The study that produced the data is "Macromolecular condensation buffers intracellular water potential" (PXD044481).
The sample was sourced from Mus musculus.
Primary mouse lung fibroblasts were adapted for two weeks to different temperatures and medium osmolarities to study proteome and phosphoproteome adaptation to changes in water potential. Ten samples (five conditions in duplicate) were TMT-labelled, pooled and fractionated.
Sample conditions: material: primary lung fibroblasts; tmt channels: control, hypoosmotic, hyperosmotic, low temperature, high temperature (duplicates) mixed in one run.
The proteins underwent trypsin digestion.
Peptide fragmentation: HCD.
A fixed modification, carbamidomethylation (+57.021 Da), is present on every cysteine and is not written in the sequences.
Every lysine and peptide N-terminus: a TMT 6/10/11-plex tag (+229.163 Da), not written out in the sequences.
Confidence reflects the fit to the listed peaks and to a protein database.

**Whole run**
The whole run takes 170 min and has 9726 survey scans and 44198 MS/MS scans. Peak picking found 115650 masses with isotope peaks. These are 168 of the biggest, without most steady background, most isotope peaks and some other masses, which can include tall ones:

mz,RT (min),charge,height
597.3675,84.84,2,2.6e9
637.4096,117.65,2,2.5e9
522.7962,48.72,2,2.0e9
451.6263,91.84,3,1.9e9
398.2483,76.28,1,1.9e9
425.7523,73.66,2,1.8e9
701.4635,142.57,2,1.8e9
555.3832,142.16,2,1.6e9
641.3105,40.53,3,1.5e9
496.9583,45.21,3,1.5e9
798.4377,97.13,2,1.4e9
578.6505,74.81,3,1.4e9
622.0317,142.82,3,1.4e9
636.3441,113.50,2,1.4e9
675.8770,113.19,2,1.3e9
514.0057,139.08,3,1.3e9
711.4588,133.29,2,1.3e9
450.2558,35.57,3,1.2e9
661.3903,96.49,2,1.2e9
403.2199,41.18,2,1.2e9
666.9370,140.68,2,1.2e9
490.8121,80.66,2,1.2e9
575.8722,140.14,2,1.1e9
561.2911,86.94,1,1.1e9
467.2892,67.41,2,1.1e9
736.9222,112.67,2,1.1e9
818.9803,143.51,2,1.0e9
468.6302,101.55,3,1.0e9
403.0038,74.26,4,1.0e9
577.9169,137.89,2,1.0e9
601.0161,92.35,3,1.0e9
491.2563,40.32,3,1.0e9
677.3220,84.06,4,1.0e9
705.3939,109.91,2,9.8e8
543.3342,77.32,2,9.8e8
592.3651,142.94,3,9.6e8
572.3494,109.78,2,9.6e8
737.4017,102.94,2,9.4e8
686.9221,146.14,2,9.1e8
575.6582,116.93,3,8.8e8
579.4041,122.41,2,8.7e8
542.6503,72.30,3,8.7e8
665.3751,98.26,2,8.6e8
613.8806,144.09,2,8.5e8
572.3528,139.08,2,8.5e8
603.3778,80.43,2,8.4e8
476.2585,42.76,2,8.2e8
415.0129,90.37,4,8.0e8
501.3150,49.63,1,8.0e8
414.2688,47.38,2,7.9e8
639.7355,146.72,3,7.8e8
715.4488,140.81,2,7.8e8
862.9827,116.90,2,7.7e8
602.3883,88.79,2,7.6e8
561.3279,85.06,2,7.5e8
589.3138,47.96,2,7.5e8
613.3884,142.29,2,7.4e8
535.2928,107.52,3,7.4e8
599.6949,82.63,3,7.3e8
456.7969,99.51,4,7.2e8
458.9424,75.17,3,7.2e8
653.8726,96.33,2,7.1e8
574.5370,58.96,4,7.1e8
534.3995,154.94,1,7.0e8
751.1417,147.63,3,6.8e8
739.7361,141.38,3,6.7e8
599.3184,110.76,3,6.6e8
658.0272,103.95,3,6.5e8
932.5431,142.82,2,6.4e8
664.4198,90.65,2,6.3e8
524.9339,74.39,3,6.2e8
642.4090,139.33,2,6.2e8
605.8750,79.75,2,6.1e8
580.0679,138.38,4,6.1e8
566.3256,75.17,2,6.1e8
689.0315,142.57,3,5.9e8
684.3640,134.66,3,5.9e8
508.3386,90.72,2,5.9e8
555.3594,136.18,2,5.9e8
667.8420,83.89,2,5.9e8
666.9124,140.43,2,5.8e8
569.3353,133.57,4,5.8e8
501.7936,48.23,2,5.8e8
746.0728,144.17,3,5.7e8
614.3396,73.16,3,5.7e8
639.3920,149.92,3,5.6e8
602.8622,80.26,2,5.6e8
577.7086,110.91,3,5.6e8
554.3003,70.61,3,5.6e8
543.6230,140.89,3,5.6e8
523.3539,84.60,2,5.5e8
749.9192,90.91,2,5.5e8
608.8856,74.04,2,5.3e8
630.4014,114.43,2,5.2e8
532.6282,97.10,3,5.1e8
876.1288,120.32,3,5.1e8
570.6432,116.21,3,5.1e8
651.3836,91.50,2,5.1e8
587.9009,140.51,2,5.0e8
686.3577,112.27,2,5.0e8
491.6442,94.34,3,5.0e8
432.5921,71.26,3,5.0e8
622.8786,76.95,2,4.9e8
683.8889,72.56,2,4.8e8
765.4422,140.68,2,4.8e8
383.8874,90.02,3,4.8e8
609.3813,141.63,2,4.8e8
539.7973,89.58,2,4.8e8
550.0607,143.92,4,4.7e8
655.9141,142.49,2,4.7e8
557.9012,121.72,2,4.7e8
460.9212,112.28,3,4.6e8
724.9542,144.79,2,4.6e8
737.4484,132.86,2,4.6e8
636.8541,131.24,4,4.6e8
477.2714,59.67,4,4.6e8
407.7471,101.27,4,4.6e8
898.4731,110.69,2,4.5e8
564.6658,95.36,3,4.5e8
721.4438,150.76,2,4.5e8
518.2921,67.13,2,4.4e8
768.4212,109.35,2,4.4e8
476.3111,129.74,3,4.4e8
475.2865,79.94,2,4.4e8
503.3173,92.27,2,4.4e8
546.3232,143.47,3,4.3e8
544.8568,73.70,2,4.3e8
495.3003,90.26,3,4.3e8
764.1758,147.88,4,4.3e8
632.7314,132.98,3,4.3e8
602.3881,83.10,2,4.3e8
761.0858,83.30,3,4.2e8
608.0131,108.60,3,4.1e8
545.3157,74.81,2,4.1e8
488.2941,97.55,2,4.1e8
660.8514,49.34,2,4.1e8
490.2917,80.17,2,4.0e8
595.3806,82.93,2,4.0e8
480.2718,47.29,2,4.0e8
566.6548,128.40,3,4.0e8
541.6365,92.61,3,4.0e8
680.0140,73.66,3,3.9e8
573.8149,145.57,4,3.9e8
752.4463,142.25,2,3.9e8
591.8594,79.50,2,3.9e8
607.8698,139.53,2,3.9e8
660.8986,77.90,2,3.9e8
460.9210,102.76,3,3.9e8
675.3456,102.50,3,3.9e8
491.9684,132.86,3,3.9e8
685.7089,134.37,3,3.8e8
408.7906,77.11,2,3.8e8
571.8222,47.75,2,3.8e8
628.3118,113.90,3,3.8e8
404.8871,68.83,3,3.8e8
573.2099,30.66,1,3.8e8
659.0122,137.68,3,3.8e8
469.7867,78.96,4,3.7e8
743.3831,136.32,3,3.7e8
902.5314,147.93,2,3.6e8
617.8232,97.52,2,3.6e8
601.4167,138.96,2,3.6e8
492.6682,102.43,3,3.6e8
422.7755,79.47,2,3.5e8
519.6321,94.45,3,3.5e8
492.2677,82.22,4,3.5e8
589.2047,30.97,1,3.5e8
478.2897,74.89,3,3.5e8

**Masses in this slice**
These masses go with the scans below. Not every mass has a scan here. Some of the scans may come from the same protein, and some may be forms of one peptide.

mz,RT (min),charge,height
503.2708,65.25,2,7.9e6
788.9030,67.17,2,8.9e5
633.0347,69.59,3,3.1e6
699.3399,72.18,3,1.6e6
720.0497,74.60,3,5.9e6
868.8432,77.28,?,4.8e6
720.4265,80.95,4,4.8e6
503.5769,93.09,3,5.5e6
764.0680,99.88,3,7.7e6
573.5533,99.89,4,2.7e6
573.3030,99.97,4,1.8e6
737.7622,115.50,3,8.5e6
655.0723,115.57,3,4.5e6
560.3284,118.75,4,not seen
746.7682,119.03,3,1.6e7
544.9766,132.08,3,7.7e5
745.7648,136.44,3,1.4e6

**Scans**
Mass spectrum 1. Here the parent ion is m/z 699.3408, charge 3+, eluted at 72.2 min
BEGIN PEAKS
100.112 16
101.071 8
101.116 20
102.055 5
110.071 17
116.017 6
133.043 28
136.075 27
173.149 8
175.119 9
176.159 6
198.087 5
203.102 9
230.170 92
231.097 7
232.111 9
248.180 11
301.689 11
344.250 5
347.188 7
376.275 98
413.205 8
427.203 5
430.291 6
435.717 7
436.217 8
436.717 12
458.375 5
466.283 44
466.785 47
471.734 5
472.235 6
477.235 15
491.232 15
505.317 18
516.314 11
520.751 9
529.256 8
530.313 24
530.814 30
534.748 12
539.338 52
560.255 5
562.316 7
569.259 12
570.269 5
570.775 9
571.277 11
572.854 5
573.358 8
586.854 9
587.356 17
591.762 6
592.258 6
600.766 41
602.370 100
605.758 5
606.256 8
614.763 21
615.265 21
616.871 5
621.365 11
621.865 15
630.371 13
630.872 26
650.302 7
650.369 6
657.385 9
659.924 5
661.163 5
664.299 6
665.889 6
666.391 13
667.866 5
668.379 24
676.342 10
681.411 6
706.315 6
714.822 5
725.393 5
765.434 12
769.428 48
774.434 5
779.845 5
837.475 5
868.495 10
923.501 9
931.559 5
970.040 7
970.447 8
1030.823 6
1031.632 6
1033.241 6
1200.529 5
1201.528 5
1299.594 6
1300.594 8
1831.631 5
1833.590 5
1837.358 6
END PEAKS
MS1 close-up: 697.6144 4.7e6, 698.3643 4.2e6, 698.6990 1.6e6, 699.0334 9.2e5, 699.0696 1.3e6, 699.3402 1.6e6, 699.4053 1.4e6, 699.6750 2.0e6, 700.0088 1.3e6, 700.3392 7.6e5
Ion assignments: [(376.275, "y1"), (539.338, "y2"), (668.379, "y3"), (769.428, "y4"), (868.495, "y5"), (347.188, "b3^2+"), (427.203, "b4^2+"), (491.232, "b5^2+"), (534.748, "b6^2+"), (614.763, "b7^2+"), (664.299, "b8^2+"), (714.822, "b9^2+"), (650.369, "y3-H2O"), (516.314, "b2-NH3"), (676.342, "b3-NH3"), (605.758, "b7-H2O^2+"), (606.256, "b7-NH3^2+"), (706.315, "b9-NH3^2+"), (101.071, "imm Q"), (102.055, "imm E"), (133.043, "imm C(cam)"), (136.075, "imm Y"), (230.170, "tag ion"), (615.265, "b7^2+ iso1")]
Proposed sequence: RFCCQSCVTEYK (0.99)
Source protein: Zinc finger MYM-type protein 2 (Zmym2, Q9CU65)

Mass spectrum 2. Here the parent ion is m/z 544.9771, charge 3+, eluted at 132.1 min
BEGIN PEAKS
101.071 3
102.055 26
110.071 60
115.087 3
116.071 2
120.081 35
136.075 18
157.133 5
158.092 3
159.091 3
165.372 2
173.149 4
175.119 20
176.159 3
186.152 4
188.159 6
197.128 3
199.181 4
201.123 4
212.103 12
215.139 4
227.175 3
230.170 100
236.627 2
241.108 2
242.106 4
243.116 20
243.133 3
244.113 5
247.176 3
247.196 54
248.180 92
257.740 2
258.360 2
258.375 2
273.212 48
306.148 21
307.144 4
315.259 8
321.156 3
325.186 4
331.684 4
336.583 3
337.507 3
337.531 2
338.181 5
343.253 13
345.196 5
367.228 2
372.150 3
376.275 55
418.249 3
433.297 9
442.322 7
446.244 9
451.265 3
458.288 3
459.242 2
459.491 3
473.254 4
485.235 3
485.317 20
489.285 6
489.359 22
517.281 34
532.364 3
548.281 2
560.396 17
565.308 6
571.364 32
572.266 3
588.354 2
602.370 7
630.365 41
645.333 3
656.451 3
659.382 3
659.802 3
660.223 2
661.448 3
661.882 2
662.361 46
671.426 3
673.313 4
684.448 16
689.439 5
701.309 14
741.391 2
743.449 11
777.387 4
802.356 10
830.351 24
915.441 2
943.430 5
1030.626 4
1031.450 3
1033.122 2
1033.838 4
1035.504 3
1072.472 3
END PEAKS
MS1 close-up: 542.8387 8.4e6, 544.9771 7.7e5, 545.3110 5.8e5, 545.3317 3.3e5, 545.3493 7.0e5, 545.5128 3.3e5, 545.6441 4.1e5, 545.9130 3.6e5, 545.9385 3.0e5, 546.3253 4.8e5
Ion assignments: [(175.119, "y1"), (338.181, "y2"), (451.265, "y3"), (565.308, "y4"), (662.361, "y5"), (331.684, "y5^2+"), (777.387, "y6"), (345.196, "b1"), (446.244, "b2"), (517.281, "b3"), (630.365, "b4"), (743.449, "b5"), (158.092, "y1-NH3"), (321.156, "y2-NH3"), (548.281, "y4-NH3"), (645.333, "y5-NH3"), (418.249, "a2"), (489.285, "a3"), (602.370, "a4"), (136.075, "imm Y"), (230.170, "tag ion")]
Proposed sequence: DTALLLDPNIYR (0.99)
Source protein: Zinc finger protein AEBP2 (Aebp2, Q9Z248)

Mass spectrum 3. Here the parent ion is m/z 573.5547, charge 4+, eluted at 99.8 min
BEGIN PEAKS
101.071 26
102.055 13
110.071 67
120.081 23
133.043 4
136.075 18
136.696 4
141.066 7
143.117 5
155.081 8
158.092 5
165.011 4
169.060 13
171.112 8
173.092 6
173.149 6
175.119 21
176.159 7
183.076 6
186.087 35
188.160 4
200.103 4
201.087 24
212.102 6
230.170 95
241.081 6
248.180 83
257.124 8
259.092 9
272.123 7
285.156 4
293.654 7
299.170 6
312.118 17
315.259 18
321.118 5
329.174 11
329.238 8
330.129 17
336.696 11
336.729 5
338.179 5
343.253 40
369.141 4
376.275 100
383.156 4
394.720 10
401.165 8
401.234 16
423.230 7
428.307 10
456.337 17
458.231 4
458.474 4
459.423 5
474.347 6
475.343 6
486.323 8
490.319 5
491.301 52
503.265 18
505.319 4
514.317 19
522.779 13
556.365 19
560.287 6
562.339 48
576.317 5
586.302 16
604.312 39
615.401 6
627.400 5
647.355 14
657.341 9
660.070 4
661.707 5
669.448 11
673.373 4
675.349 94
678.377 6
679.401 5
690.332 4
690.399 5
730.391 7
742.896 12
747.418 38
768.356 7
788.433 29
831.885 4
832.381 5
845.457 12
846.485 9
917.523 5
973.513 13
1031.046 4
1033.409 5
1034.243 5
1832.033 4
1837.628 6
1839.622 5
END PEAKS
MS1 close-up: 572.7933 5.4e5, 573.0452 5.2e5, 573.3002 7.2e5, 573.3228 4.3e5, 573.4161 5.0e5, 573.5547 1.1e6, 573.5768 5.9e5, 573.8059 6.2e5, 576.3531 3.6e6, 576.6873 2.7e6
Ion assignments: [(376.275, "y1"), (491.301, "y2"), (562.339, "y3"), (690.399, "y4"), (747.418, "y5"), (846.485, "y6"), (917.523, "y7"), (503.265, "b3"), (604.312, "b4"), (675.349, "b5"), (788.433, "b6"), (845.457, "b7"), (973.513, "b8"), (673.373, "y4-NH3"), (336.696, "y4-H2O^2+"), (730.391, "y5-NH3"), (586.302, "b4-H2O"), (657.341, "b5-H2O"), (576.317, "a4"), (647.355, "a5"), (257.124, "GQA internal"), (272.123, "EAA internal"), (285.156, "VGQ internal"), (299.170, "LGQ internal"), (312.118, "AEE-H2O internal"), (330.129, "AEE internal"), (401.165, "AEEA internal"), (101.071, "imm Q"), (102.055, "imm E"), (230.170, "tag ion")]
Proposed sequence: SGETALGQAEEAAVGQADK picked at isotope +1 (0.99)
Source protein: A-kinase anchor protein 5 (Akap5, D3YVF0)

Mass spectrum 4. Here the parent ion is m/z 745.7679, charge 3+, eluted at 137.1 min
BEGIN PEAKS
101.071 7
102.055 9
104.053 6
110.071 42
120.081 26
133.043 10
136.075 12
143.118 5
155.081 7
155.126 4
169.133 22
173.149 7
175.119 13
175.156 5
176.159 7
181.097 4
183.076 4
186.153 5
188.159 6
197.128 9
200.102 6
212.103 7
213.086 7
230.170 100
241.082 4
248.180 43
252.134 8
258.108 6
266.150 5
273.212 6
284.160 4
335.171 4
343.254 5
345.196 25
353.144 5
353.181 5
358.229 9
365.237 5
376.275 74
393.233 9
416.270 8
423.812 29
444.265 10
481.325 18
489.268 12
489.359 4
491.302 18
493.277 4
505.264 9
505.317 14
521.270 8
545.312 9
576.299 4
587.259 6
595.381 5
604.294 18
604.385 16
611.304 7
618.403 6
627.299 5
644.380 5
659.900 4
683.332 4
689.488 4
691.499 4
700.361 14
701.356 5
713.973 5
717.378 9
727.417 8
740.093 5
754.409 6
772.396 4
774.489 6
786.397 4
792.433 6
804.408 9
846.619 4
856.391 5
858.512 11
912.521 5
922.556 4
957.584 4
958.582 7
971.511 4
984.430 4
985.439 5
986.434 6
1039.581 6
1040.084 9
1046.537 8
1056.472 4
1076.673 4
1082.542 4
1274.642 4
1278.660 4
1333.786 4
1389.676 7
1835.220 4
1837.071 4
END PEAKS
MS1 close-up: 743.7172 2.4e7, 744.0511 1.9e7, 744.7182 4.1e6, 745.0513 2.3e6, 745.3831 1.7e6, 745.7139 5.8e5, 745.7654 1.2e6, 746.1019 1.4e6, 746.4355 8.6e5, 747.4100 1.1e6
Ion assignments: [(376.275, "y1"), (846.619, "y3"), (423.812, "y3^2+"), (481.325, "y4^2+"), (1076.673, "y5"), (595.381, "y6^2+"), (659.900, "y7^2+"), (345.196, "b1"), (444.265, "b2"), (604.294, "b3"), (717.378, "b4"), (804.408, "b5"), (1046.537, "b7"), (1274.642, "b9"), (1389.676, "b10"), (786.397, "b5-H2O"), (416.270, "a2"), (576.299, "a3"), (740.093, "parent-NH3^3+"), (102.055, "imm E"), (133.043, "imm C(cam)"), (230.170, "tag ion")]
Proposed sequence: DVCISLEIDDLKK (0.98)
Source protein: Eukaryotic translation initiation factor 3 subunit J-A (Eif3j1, Q3UGC7) (or a close relative)
Probably co-isolated: LSDVTLVPVSCSELEK, charge 3, m/z 745.42; its peaks: y2 505.317, b3 545.312, y3 618.403, b4 644.380, b6 858.512, b7 957.584

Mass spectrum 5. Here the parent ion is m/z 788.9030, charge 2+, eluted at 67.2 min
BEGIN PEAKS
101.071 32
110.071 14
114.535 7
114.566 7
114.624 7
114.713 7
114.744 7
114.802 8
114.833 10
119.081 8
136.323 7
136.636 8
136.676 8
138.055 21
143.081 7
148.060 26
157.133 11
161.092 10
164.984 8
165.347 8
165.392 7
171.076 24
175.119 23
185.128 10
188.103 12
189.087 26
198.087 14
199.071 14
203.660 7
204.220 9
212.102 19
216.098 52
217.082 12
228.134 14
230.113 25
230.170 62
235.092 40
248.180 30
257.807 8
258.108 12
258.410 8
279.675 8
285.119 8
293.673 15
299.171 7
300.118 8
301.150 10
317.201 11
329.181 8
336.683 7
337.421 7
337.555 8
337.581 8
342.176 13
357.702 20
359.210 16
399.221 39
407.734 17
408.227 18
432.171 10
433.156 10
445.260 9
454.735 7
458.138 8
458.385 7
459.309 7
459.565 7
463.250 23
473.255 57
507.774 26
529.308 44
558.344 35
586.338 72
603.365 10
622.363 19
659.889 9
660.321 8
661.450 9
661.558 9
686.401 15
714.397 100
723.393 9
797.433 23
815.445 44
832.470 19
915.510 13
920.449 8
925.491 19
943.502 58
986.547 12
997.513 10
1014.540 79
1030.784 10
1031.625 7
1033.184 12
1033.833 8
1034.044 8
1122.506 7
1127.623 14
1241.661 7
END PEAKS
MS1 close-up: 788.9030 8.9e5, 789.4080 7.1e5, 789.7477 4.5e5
Ion assignments: [(148.060, "y1"), (235.092, "y2"), (359.210, "b1"), (473.255, "b2"), (586.338, "b3"), (714.397, "b4"), (815.445, "b5"), (943.502, "b6"), (1014.540, "b7"), (1127.623, "b8"), (1241.661, "b9"), (217.082, "y2-H2O"), (432.171, "y4-H2O"), (433.156, "y4-NH3"), (797.433, "b5-H2O"), (925.491, "b6-H2O"), (997.513, "b7-NH3"), (445.260, "a2"), (558.344, "a3"), (686.401, "a4"), (915.510, "a6"), (986.547, "a7"), (299.171, "ALN internal"), (301.150, "TQA internal"), (329.181, "LNT internal"), (101.071, "imm Q"), (230.170, "tag ion")]
Proposed sequence: ENIQTQALNTSE (0.99)
Source protein: Ribonuclease P protein subunit p21 (Rpp21, Q8R040)

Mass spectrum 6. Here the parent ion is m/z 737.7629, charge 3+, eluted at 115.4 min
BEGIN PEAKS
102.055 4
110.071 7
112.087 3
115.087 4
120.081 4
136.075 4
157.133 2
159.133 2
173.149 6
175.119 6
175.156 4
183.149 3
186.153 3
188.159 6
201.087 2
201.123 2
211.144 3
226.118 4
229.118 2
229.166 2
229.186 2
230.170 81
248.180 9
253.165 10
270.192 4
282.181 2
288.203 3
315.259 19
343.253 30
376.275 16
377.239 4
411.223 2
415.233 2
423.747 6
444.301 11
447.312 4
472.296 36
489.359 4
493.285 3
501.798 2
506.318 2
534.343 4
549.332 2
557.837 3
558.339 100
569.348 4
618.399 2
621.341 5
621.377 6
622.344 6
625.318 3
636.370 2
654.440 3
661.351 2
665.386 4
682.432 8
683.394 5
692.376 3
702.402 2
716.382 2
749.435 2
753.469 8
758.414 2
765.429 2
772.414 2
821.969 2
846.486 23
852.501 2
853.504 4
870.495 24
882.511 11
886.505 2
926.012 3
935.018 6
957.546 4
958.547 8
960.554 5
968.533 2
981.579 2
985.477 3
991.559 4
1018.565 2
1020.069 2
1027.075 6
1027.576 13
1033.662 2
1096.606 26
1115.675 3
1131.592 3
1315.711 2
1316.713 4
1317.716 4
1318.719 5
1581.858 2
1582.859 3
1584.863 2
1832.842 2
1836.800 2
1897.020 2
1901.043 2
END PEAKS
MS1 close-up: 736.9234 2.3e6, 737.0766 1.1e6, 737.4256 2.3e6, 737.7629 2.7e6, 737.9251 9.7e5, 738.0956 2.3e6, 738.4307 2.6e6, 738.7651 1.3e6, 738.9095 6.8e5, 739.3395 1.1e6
Ion assignments: [(376.275, "y1"), (447.312, "y2"), (534.343, "y3"), (621.377, "y4"), (749.435, "y5"), (846.486, "y6"), (423.747, "y6^2+"), (501.798, "y7^2+"), (1115.675, "y8"), (558.339, "y8^2+"), (665.386, "y10^2+"), (765.429, "y12^2+"), (821.969, "y13^2+"), (870.495, "y14^2+"), (935.018, "y15^2+"), (343.253, "b1"), (472.296, "b2"), (569.348, "b3"), (682.432, "b4"), (753.469, "b5"), (882.511, "b6"), (981.579, "b7"), (1096.606, "b8"), (683.394, "b10^2+"), (415.233, "y6-NH3^2+"), (493.285, "y7-NH3^2+"), (549.332, "y8-H2O^2+"), (926.012, "y15-H2O^2+"), (315.259, "a1"), (444.301, "a2"), (654.440, "a4"), (183.149, "PL-CO internal"), (201.087, "AE internal"), (201.123, "EV-CO internal"), (211.144, "PL internal"), (226.118, "PQ internal"), (229.118, "EV internal"), (270.192, "LR internal"), (282.181, "PLA internal"), (411.223, "EPLA internal"), (625.318, "PLAEVD internal"), (102.055, "imm E"), (112.087, "imm R-NH3"), (230.170, "tag ion")]
Proposed sequence: LEPLAEVDLRPQSSAK (0.99)
Source protein: Tubulin-specific chaperone cofactor E-like protein (Tbcel, Q8C5W3)

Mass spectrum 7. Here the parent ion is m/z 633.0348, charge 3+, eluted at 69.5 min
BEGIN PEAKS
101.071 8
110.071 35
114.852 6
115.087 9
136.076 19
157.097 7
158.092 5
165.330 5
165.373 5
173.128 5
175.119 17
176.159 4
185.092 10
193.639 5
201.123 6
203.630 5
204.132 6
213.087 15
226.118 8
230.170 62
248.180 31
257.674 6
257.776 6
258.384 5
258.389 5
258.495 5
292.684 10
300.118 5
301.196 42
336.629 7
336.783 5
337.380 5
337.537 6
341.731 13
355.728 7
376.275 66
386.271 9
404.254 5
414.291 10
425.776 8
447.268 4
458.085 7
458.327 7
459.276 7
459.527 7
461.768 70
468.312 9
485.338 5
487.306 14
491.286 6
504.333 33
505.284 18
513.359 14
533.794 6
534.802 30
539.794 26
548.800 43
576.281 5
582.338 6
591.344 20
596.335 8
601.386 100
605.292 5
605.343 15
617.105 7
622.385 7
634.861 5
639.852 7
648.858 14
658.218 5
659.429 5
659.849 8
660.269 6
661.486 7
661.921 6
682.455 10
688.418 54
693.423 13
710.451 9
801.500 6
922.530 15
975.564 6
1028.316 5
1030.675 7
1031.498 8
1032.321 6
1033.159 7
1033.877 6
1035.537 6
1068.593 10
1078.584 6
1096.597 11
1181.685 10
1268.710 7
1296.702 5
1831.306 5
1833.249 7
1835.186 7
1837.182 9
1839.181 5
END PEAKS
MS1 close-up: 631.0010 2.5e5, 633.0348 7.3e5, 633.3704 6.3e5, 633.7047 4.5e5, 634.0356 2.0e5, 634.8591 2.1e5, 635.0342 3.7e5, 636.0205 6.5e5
Ion assignments: [(376.275, "y1"), (504.333, "y2"), (601.386, "y3"), (301.196, "y3^2+"), (688.418, "y4"), (801.500, "y5"), (975.564, "y7"), (386.271, "b1"), (193.639, "b1^2+"), (485.338, "b2"), (710.451, "b5"), (355.728, "b5^2+"), (404.254, "b6^2+"), (922.530, "b7"), (461.768, "b7^2+"), (505.284, "b8^2+"), (1096.597, "b9"), (548.800, "b9^2+"), (605.343, "b10^2+"), (1296.702, "b11"), (648.858, "b11^2+"), (487.306, "y2-NH3"), (292.684, "y3-NH3^2+"), (468.312, "b2-NH3"), (622.385, "b4-NH3"), (693.423, "b5-NH3"), (1078.584, "b9-H2O"), (539.794, "b9-H2O^2+"), (596.335, "b10-H2O^2+"), (639.852, "b11-H2O^2+"), (682.455, "a5"), (1068.593, "a9"), (1268.710, "a11"), (157.097, "SP-CO internal"), (173.128, "SL-CO internal"), (185.092, "SP internal"), (201.123, "SL internal"), (213.087, "PD internal"), (226.118, "PQ internal"), (300.118, "PDS internal"), (101.071, "imm Q"), (230.170, "tag ion")]
Proposed sequence: RVPGAPDSSLSPQK (0.99)
Source protein: S-adenosyl-L-methionine-dependent tRNA 4-demethylwyosine synthase TYW1 (Tyw1, Q8BJM7)

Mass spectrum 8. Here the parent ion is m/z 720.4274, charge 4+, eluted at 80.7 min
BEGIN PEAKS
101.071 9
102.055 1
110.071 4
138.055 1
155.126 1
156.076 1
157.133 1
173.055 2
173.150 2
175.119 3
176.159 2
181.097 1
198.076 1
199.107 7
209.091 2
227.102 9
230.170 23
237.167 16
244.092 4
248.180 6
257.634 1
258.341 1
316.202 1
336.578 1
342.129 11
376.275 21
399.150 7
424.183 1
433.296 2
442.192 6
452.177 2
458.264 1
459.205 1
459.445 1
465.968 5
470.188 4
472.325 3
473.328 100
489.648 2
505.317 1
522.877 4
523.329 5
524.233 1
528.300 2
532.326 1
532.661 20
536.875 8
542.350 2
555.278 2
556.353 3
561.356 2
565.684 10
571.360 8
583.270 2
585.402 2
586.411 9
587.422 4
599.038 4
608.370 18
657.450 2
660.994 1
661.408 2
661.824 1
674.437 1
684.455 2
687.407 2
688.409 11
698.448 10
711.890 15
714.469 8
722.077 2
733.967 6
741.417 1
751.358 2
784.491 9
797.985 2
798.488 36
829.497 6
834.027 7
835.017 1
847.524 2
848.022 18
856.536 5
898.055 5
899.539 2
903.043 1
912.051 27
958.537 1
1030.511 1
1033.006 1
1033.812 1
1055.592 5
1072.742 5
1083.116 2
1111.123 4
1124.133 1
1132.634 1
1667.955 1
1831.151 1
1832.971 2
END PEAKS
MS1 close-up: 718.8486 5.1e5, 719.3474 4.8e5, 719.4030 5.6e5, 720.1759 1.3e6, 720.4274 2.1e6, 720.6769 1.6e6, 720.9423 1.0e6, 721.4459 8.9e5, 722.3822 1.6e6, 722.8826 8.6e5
Ion assignments: [(376.275, "y1"), (473.328, "y2"), (237.167, "y2^2+"), (586.411, "y3"), (657.450, "y4"), (714.469, "y5"), (829.497, "y6"), (958.537, "y7"), (1055.592, "y8"), (528.300, "y8^2+"), (587.422, "b1"), (1072.742, "b3"), (536.875, "b3^2+"), (585.402, "b4^2+"), (698.448, "b6^2+"), (465.968, "b6^3+"), (733.967, "b7^2+"), (489.648, "b7^3+"), (798.488, "b8^2+"), (532.661, "b8^3+"), (848.022, "b9^2+"), (565.684, "b9^3+"), (912.051, "b10^2+"), (608.370, "b10^3+"), (722.077, "b13^3+"), (1111.123, "b14^2+"), (903.043, "b10-H2O^2+"), (173.055, "DG internal"), (199.107, "PE-CO internal"), (209.091, "PE-H2O internal"), (227.102, "PE internal"), (244.092, "DGA internal"), (342.129, "PED internal"), (399.150, "PEDG internal"), (470.188, "QPED internal"), (524.233, "PPEAE internal"), (583.270, "PEDGAL internal"), (101.071, "imm Q"), (102.055, "imm E"), (230.170, "tag ion")]
Proposed sequence: KQKPPEAEVQPEDGALPK picked at isotope +1 (0.99)
Source protein: A-kinase anchor protein 5 (Akap5, D3YVF0)

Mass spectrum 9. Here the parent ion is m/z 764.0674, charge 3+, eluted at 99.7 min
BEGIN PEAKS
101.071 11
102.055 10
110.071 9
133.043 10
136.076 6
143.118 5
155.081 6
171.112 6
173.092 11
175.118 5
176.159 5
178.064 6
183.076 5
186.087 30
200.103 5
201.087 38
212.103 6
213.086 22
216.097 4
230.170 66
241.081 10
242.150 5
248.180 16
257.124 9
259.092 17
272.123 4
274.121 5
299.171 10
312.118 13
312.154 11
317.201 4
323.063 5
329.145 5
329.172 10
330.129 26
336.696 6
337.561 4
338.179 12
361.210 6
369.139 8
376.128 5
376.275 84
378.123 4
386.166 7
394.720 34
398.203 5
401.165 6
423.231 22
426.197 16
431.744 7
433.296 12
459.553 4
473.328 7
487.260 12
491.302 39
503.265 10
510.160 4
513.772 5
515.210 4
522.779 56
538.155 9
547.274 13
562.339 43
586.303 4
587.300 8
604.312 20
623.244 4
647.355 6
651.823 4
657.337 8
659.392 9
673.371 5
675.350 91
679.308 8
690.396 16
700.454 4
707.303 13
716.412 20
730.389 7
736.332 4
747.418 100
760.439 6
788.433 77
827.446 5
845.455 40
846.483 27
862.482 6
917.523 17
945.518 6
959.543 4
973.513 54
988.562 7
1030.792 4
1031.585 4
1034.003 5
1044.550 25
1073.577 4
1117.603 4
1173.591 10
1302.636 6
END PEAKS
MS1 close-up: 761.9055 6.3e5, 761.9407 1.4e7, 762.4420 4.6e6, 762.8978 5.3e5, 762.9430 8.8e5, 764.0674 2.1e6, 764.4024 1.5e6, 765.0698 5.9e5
Ion assignments: [(376.275, "y1"), (491.302, "y2"), (562.339, "y3"), (690.396, "y4"), (747.418, "y5"), (846.483, "y6"), (917.523, "y7"), (988.562, "y8"), (1117.603, "y9"), (317.201, "b1"), (503.265, "b3"), (604.312, "b4"), (675.350, "b5"), (788.433, "b6"), (845.455, "b7"), (973.513, "b8"), (1044.550, "b9"), (1173.591, "b10"), (1302.636, "b11"), (673.371, "y4-NH3"), (336.696, "y4-H2O^2+"), (730.389, "y5-NH3"), (586.303, "b4-H2O"), (657.337, "b5-H2O"), (827.446, "b7-H2O"), (647.355, "a5"), (760.439, "a6"), (945.518, "a8"), (143.118, "LG-CO internal"), (155.081, "TA-H2O internal"), (171.112, "LG internal"), (173.092, "TA internal"), (183.076, "AE-H2O internal"), (186.087, "GQ internal"), (200.103, "QA internal"), (201.087, "AE internal"), (241.081, "EE-H2O internal"), (242.150, "ALG internal"), (257.124, "GQA internal"), (259.092, "EE internal"), (272.123, "EAA internal"), (299.171, "LGQ internal"), (312.118, "AEE-H2O internal"), (329.145, "QAE internal"), (330.129, "AEE internal"), (386.166, "GQAE internal"), (401.165, "AEEA internal"), (101.071, "imm Q"), (102.055, "imm E"), (230.170, "tag ion")]
Proposed sequence: SGETALGQAEEAAVGQADK (0.99)
Source protein: A-kinase anchor protein 5 (Akap5, D3YVF0)

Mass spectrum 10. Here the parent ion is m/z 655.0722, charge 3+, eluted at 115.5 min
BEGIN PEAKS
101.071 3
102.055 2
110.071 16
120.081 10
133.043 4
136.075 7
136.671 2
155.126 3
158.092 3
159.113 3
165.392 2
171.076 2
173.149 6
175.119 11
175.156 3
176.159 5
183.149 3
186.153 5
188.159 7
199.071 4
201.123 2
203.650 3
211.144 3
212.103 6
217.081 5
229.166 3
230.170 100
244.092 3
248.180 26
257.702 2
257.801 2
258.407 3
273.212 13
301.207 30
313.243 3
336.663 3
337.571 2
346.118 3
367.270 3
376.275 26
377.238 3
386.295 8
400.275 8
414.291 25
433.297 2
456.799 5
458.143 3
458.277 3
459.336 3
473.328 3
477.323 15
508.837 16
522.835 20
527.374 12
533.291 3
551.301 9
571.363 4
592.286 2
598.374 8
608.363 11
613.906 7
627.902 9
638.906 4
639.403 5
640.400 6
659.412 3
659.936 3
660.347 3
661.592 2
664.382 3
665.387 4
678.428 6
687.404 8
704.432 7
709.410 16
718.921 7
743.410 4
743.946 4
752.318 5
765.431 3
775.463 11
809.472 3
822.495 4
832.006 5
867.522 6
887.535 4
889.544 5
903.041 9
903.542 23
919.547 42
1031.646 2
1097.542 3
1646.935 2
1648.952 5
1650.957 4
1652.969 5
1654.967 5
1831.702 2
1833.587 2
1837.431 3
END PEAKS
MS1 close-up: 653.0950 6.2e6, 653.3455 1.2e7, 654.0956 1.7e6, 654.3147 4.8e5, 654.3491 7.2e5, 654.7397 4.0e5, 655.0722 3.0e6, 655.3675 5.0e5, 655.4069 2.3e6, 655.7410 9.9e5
Ion assignments: [(376.275, "y1"), (477.323, "y2"), (608.363, "y3"), (709.410, "y4"), (822.495, "y5"), (919.547, "y6"), (638.906, "y7^2+"), (718.921, "y8^2+"), (775.463, "y9^2+"), (832.006, "y10^2+"), (301.207, "b1"), (414.291, "b2"), (527.374, "b3"), (687.404, "b4"), (522.835, "b5^2+"), (571.363, "b6^2+"), (627.902, "b7^2+"), (678.428, "b8^2+"), (743.946, "b9^2+"), (273.212, "a1"), (386.295, "a2"), (659.412, "a4"), (133.043, "imm C(cam)"), (230.170, "tag ion"), (639.403, "y7^2+ iso1")]
Proposed sequence: AILCKPLTMTK (0.99)
Source protein: Zinc finger MYM-type protein 2 (Zmym2, Q9CU65)

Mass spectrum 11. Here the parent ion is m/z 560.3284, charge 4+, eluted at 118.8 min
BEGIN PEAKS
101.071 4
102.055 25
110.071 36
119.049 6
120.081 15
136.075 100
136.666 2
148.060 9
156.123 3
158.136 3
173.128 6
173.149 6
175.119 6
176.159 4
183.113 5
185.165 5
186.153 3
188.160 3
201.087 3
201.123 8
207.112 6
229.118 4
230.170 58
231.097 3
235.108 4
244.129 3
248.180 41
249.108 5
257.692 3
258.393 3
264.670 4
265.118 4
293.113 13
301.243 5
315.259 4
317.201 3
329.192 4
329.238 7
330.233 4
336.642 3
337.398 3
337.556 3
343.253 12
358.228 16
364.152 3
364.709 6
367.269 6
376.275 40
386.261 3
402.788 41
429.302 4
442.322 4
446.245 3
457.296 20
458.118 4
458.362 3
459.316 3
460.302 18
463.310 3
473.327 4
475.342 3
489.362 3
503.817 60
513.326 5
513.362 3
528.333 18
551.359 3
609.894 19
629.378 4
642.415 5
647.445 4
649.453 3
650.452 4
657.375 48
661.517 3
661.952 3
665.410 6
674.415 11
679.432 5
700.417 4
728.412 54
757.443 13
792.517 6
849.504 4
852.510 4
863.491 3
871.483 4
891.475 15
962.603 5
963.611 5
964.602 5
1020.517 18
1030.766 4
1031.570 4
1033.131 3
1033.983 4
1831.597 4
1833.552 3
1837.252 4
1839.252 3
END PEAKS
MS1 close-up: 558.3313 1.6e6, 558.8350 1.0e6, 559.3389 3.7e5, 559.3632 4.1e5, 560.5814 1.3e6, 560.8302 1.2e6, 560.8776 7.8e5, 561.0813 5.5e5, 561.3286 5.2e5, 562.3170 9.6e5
Ion assignments: [(376.275, "y1"), (367.269, "y2^2+"), (402.788, "y3^2+"), (460.302, "y4^2+"), (503.817, "y5^2+"), (609.894, "y7^2+"), (674.415, "y8^2+"), (358.228, "b1"), (457.296, "b2"), (528.333, "b3"), (657.375, "b4"), (728.412, "b5"), (891.475, "b6"), (1020.517, "b7"), (551.359, "y6-H2O^2+"), (665.410, "y8-H2O^2+"), (330.233, "a1"), (429.302, "a2"), (629.378, "a4"), (700.417, "a5"), (173.128, "LS-CO internal"), (183.113, "LS-H2O internal"), (201.087, "AE internal"), (201.123, "LS internal"), (207.112, "AY-CO internal"), (229.118, "EV internal"), (235.108, "AY internal"), (265.118, "YE-CO internal"), (293.113, "YE internal"), (364.152, "EAY internal"), (101.071, "imm Q"), (102.055, "imm E"), (136.075, "imm Y"), (230.170, "tag ion")]
Proposed sequence: QVAEAYEVLSDAKK (0.99)
Source protein: DnaJ homolog subfamily B member 6 (Dnajb6, O54946)

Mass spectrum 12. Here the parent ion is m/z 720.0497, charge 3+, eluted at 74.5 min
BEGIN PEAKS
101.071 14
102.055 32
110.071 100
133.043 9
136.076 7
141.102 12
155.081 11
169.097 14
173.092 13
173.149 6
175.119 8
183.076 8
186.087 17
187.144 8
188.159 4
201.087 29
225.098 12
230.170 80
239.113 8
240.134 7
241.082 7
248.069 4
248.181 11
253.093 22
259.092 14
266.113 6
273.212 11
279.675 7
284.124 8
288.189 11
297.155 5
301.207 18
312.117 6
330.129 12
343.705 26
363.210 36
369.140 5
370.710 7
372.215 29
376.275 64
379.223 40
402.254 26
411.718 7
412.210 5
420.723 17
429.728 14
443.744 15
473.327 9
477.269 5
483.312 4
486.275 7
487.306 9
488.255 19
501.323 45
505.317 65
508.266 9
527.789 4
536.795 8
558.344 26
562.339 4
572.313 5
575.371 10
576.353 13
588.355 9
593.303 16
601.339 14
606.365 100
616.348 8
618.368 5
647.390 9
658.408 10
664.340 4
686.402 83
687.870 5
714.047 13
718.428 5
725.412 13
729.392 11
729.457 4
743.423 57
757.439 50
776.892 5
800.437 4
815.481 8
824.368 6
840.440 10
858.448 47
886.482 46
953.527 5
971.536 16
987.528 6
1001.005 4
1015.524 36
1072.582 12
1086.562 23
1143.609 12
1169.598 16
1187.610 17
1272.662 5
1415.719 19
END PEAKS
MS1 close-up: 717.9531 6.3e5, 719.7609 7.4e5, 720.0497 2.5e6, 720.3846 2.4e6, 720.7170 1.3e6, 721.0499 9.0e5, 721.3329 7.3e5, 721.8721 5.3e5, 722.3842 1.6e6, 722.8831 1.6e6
Ion assignments: [(376.275, "y1"), (505.317, "y2"), (606.365, "y3"), (743.423, "y4"), (372.215, "y4^2+"), (858.448, "y5"), (429.728, "y5^2+"), (971.536, "y6"), (486.275, "y6^2+"), (1072.582, "y7"), (536.795, "y7^2+"), (1143.609, "y8"), (572.313, "y8^2+"), (1272.662, "y9"), (301.207, "b1"), (402.254, "b2"), (501.323, "b3"), (558.344, "b4"), (686.402, "b5"), (757.439, "b6"), (886.482, "b7"), (1015.524, "b8"), (1086.562, "b9"), (1187.610, "b10"), (1415.719, "b12"), (776.892, "b13^2+"), (487.306, "y2-H2O"), (588.355, "y3-H2O"), (725.412, "y4-H2O"), (363.210, "y4-H2O^2+"), (840.440, "y5-H2O"), (420.723, "y5-H2O^2+"), (953.527, "y6-H2O"), (477.269, "y6-H2O^2+"), (527.789, "y7-H2O^2+"), (483.312, "b3-H2O"), (1169.598, "b10-H2O"), (273.212, "a1"), (473.327, "a3"), (658.408, "a5"), (987.528, "a8"), (714.047, "parent-H2O^3+"), (155.081, "AT-H2O internal"), (173.092, "AT internal"), (183.076, "AE-H2O internal"), (186.087, "GQ internal"), (201.087, "AE internal"), (225.098, "DH-CO internal"), (239.113, "HT internal"), (241.082, "EE-H2O internal"), (253.093, "DH internal"), (259.092, "EE internal"), (312.117, "AEE-H2O internal"), (330.129, "AEE internal"), (101.071, "imm Q"), (102.055, "imm E"), (110.071, "imm H"), (230.170, "tag ion")]
Proposed sequence: ATVGQAEEATIDHTEK (0.99)
Source protein: A-kinase anchor protein 5 (Akap5, D3YVF0)

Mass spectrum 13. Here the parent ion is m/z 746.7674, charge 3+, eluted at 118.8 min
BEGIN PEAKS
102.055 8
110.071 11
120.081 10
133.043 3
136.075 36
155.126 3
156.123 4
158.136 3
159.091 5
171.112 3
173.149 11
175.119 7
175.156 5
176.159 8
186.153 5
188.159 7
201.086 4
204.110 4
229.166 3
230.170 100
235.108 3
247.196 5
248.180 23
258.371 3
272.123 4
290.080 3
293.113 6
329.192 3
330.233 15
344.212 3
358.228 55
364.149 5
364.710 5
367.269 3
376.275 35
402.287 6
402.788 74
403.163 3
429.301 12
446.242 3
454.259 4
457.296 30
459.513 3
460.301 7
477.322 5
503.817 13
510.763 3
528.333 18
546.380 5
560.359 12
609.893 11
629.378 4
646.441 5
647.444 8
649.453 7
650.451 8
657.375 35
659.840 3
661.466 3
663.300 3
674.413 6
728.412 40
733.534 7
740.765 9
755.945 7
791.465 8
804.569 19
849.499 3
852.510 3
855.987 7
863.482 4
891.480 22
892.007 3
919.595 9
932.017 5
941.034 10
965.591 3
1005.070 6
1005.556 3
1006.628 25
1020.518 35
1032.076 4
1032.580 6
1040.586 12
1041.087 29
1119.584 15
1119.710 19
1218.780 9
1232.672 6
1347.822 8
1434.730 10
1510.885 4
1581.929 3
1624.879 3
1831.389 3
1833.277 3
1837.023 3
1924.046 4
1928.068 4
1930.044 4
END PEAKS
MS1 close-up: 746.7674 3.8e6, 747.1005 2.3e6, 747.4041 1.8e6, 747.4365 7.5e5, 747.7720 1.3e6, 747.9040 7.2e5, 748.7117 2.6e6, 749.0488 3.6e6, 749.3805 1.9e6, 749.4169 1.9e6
Same neutral mass as scan 11, in a different charge state and at about the same time. The peaks in common include scan 11's b7, y1, y2^2+, y3^2+, y4^2+, y5^2+, y7^2+ and y8^2+.
Ion assignments: [(376.275, "y1"), (733.534, "y2"), (367.269, "y2^2+"), (804.569, "y3"), (402.788, "y3^2+"), (919.595, "y4"), (460.301, "y4^2+"), (1006.628, "y5"), (503.817, "y5^2+"), (1119.710, "y6"), (560.359, "y6^2+"), (1218.780, "y7"), (609.893, "y7^2+"), (1347.822, "y8"), (674.413, "y8^2+"), (1510.885, "y9"), (755.945, "y9^2+"), (1581.929, "y10"), (791.465, "y10^2+"), (855.987, "y11^2+"), (941.034, "y13^2+"), (358.228, "b1"), (457.296, "b2"), (528.333, "b3"), (657.375, "b4"), (728.412, "b5"), (891.480, "b6"), (1020.518, "b7"), (1119.584, "b8"), (1232.672, "b9"), (1434.730, "b11"), (932.017, "b13^2+"), (330.233, "a1"), (429.301, "a2"), (629.378, "a4"), (863.482, "a6"), (740.765, "parent-H2O^3+"), (171.112, "VA internal"), (201.086, "AE internal"), (235.108, "AY internal"), (272.123, "AEA internal"), (293.113, "YE internal"), (364.149, "EAY internal"), (102.055, "imm E"), (136.075, "imm Y"), (230.170, "tag ion")]
Proposed sequence: QVAEAYEVLSDAKK (0.99)
Source protein: DnaJ homolog subfamily B member 6 (Dnajb6, O54946)

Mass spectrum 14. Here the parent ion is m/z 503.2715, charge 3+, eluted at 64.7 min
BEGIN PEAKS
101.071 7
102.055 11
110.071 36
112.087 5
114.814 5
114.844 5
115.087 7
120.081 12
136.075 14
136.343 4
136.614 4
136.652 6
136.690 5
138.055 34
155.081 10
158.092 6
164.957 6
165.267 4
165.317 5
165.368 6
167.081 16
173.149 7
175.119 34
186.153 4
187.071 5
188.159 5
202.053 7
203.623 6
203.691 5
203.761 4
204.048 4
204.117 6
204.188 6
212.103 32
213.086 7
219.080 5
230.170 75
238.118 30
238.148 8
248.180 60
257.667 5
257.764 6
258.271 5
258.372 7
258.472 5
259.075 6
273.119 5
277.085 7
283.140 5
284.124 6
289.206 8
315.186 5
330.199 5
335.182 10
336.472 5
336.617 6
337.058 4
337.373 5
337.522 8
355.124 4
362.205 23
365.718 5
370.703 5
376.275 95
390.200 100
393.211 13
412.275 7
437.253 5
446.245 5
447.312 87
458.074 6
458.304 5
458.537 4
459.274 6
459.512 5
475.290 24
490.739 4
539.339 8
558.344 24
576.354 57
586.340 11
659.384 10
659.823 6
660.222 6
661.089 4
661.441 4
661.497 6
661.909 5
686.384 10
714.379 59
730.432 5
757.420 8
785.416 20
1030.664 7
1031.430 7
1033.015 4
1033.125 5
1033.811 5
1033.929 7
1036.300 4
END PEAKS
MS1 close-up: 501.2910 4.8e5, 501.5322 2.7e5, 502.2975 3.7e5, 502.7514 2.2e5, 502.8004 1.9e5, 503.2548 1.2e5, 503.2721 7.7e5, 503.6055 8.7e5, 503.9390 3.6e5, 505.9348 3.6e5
Ion assignments: none made
Proposed sequence: no peptide assigned

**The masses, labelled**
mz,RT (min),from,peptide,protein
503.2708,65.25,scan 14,unassigned,-
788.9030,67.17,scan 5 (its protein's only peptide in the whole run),ENIQTQALNTSE,Rpp21 (rests on one peptide)
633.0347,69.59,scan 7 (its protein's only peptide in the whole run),RVPGAPDSSLSPQK,Tyw1 (rests on one peptide)
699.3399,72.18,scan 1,RFCCQSCVTEYK,Zmym2
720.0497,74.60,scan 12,ATVGQAEEATIDHTEK,Akap5
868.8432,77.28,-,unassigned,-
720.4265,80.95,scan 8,KQKPPEAEVQPEDGALPK picked at isotope +1,Akap5
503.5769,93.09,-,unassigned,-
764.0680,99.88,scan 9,SGETALGQAEEAAVGQADK,Akap5
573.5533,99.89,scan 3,SGETALGQAEEAAVGQADK picked at isotope +1,Akap5
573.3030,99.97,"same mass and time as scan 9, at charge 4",SGETALGQAEEAAVGQADK,Akap5
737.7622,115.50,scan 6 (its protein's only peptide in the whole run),LEPLAEVDLRPQSSAK,Tbcel (rests on one peptide)
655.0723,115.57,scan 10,AILCKPLTMTK,Zmym2
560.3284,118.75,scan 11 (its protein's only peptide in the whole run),QVAEAYEVLSDAKK,Dnajb6 (rests on one peptide)
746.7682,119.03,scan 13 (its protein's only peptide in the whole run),QVAEAYEVLSDAKK,Dnajb6 (rests on one peptide)
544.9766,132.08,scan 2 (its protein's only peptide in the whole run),DTALLLDPNIYR,Aebp2 (rests on one peptide)
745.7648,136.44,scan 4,DVCISLEIDDLKK,Eif3j1 (or a close relative)

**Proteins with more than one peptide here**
- Scans 1 and 10: 2 peptides of Zinc finger MYM-type protein 2 (Zmym2, Q9CU65). These scans cover residues 491-502 and 848-858 of its 1376 residues.
- Scans 3, 8, 9 and 12: 3 peptides of A-kinase anchor protein 5 (Akap5, D3YVF0). These scans cover residues 95-112, 299-317 and 378-393 of its 745 residues.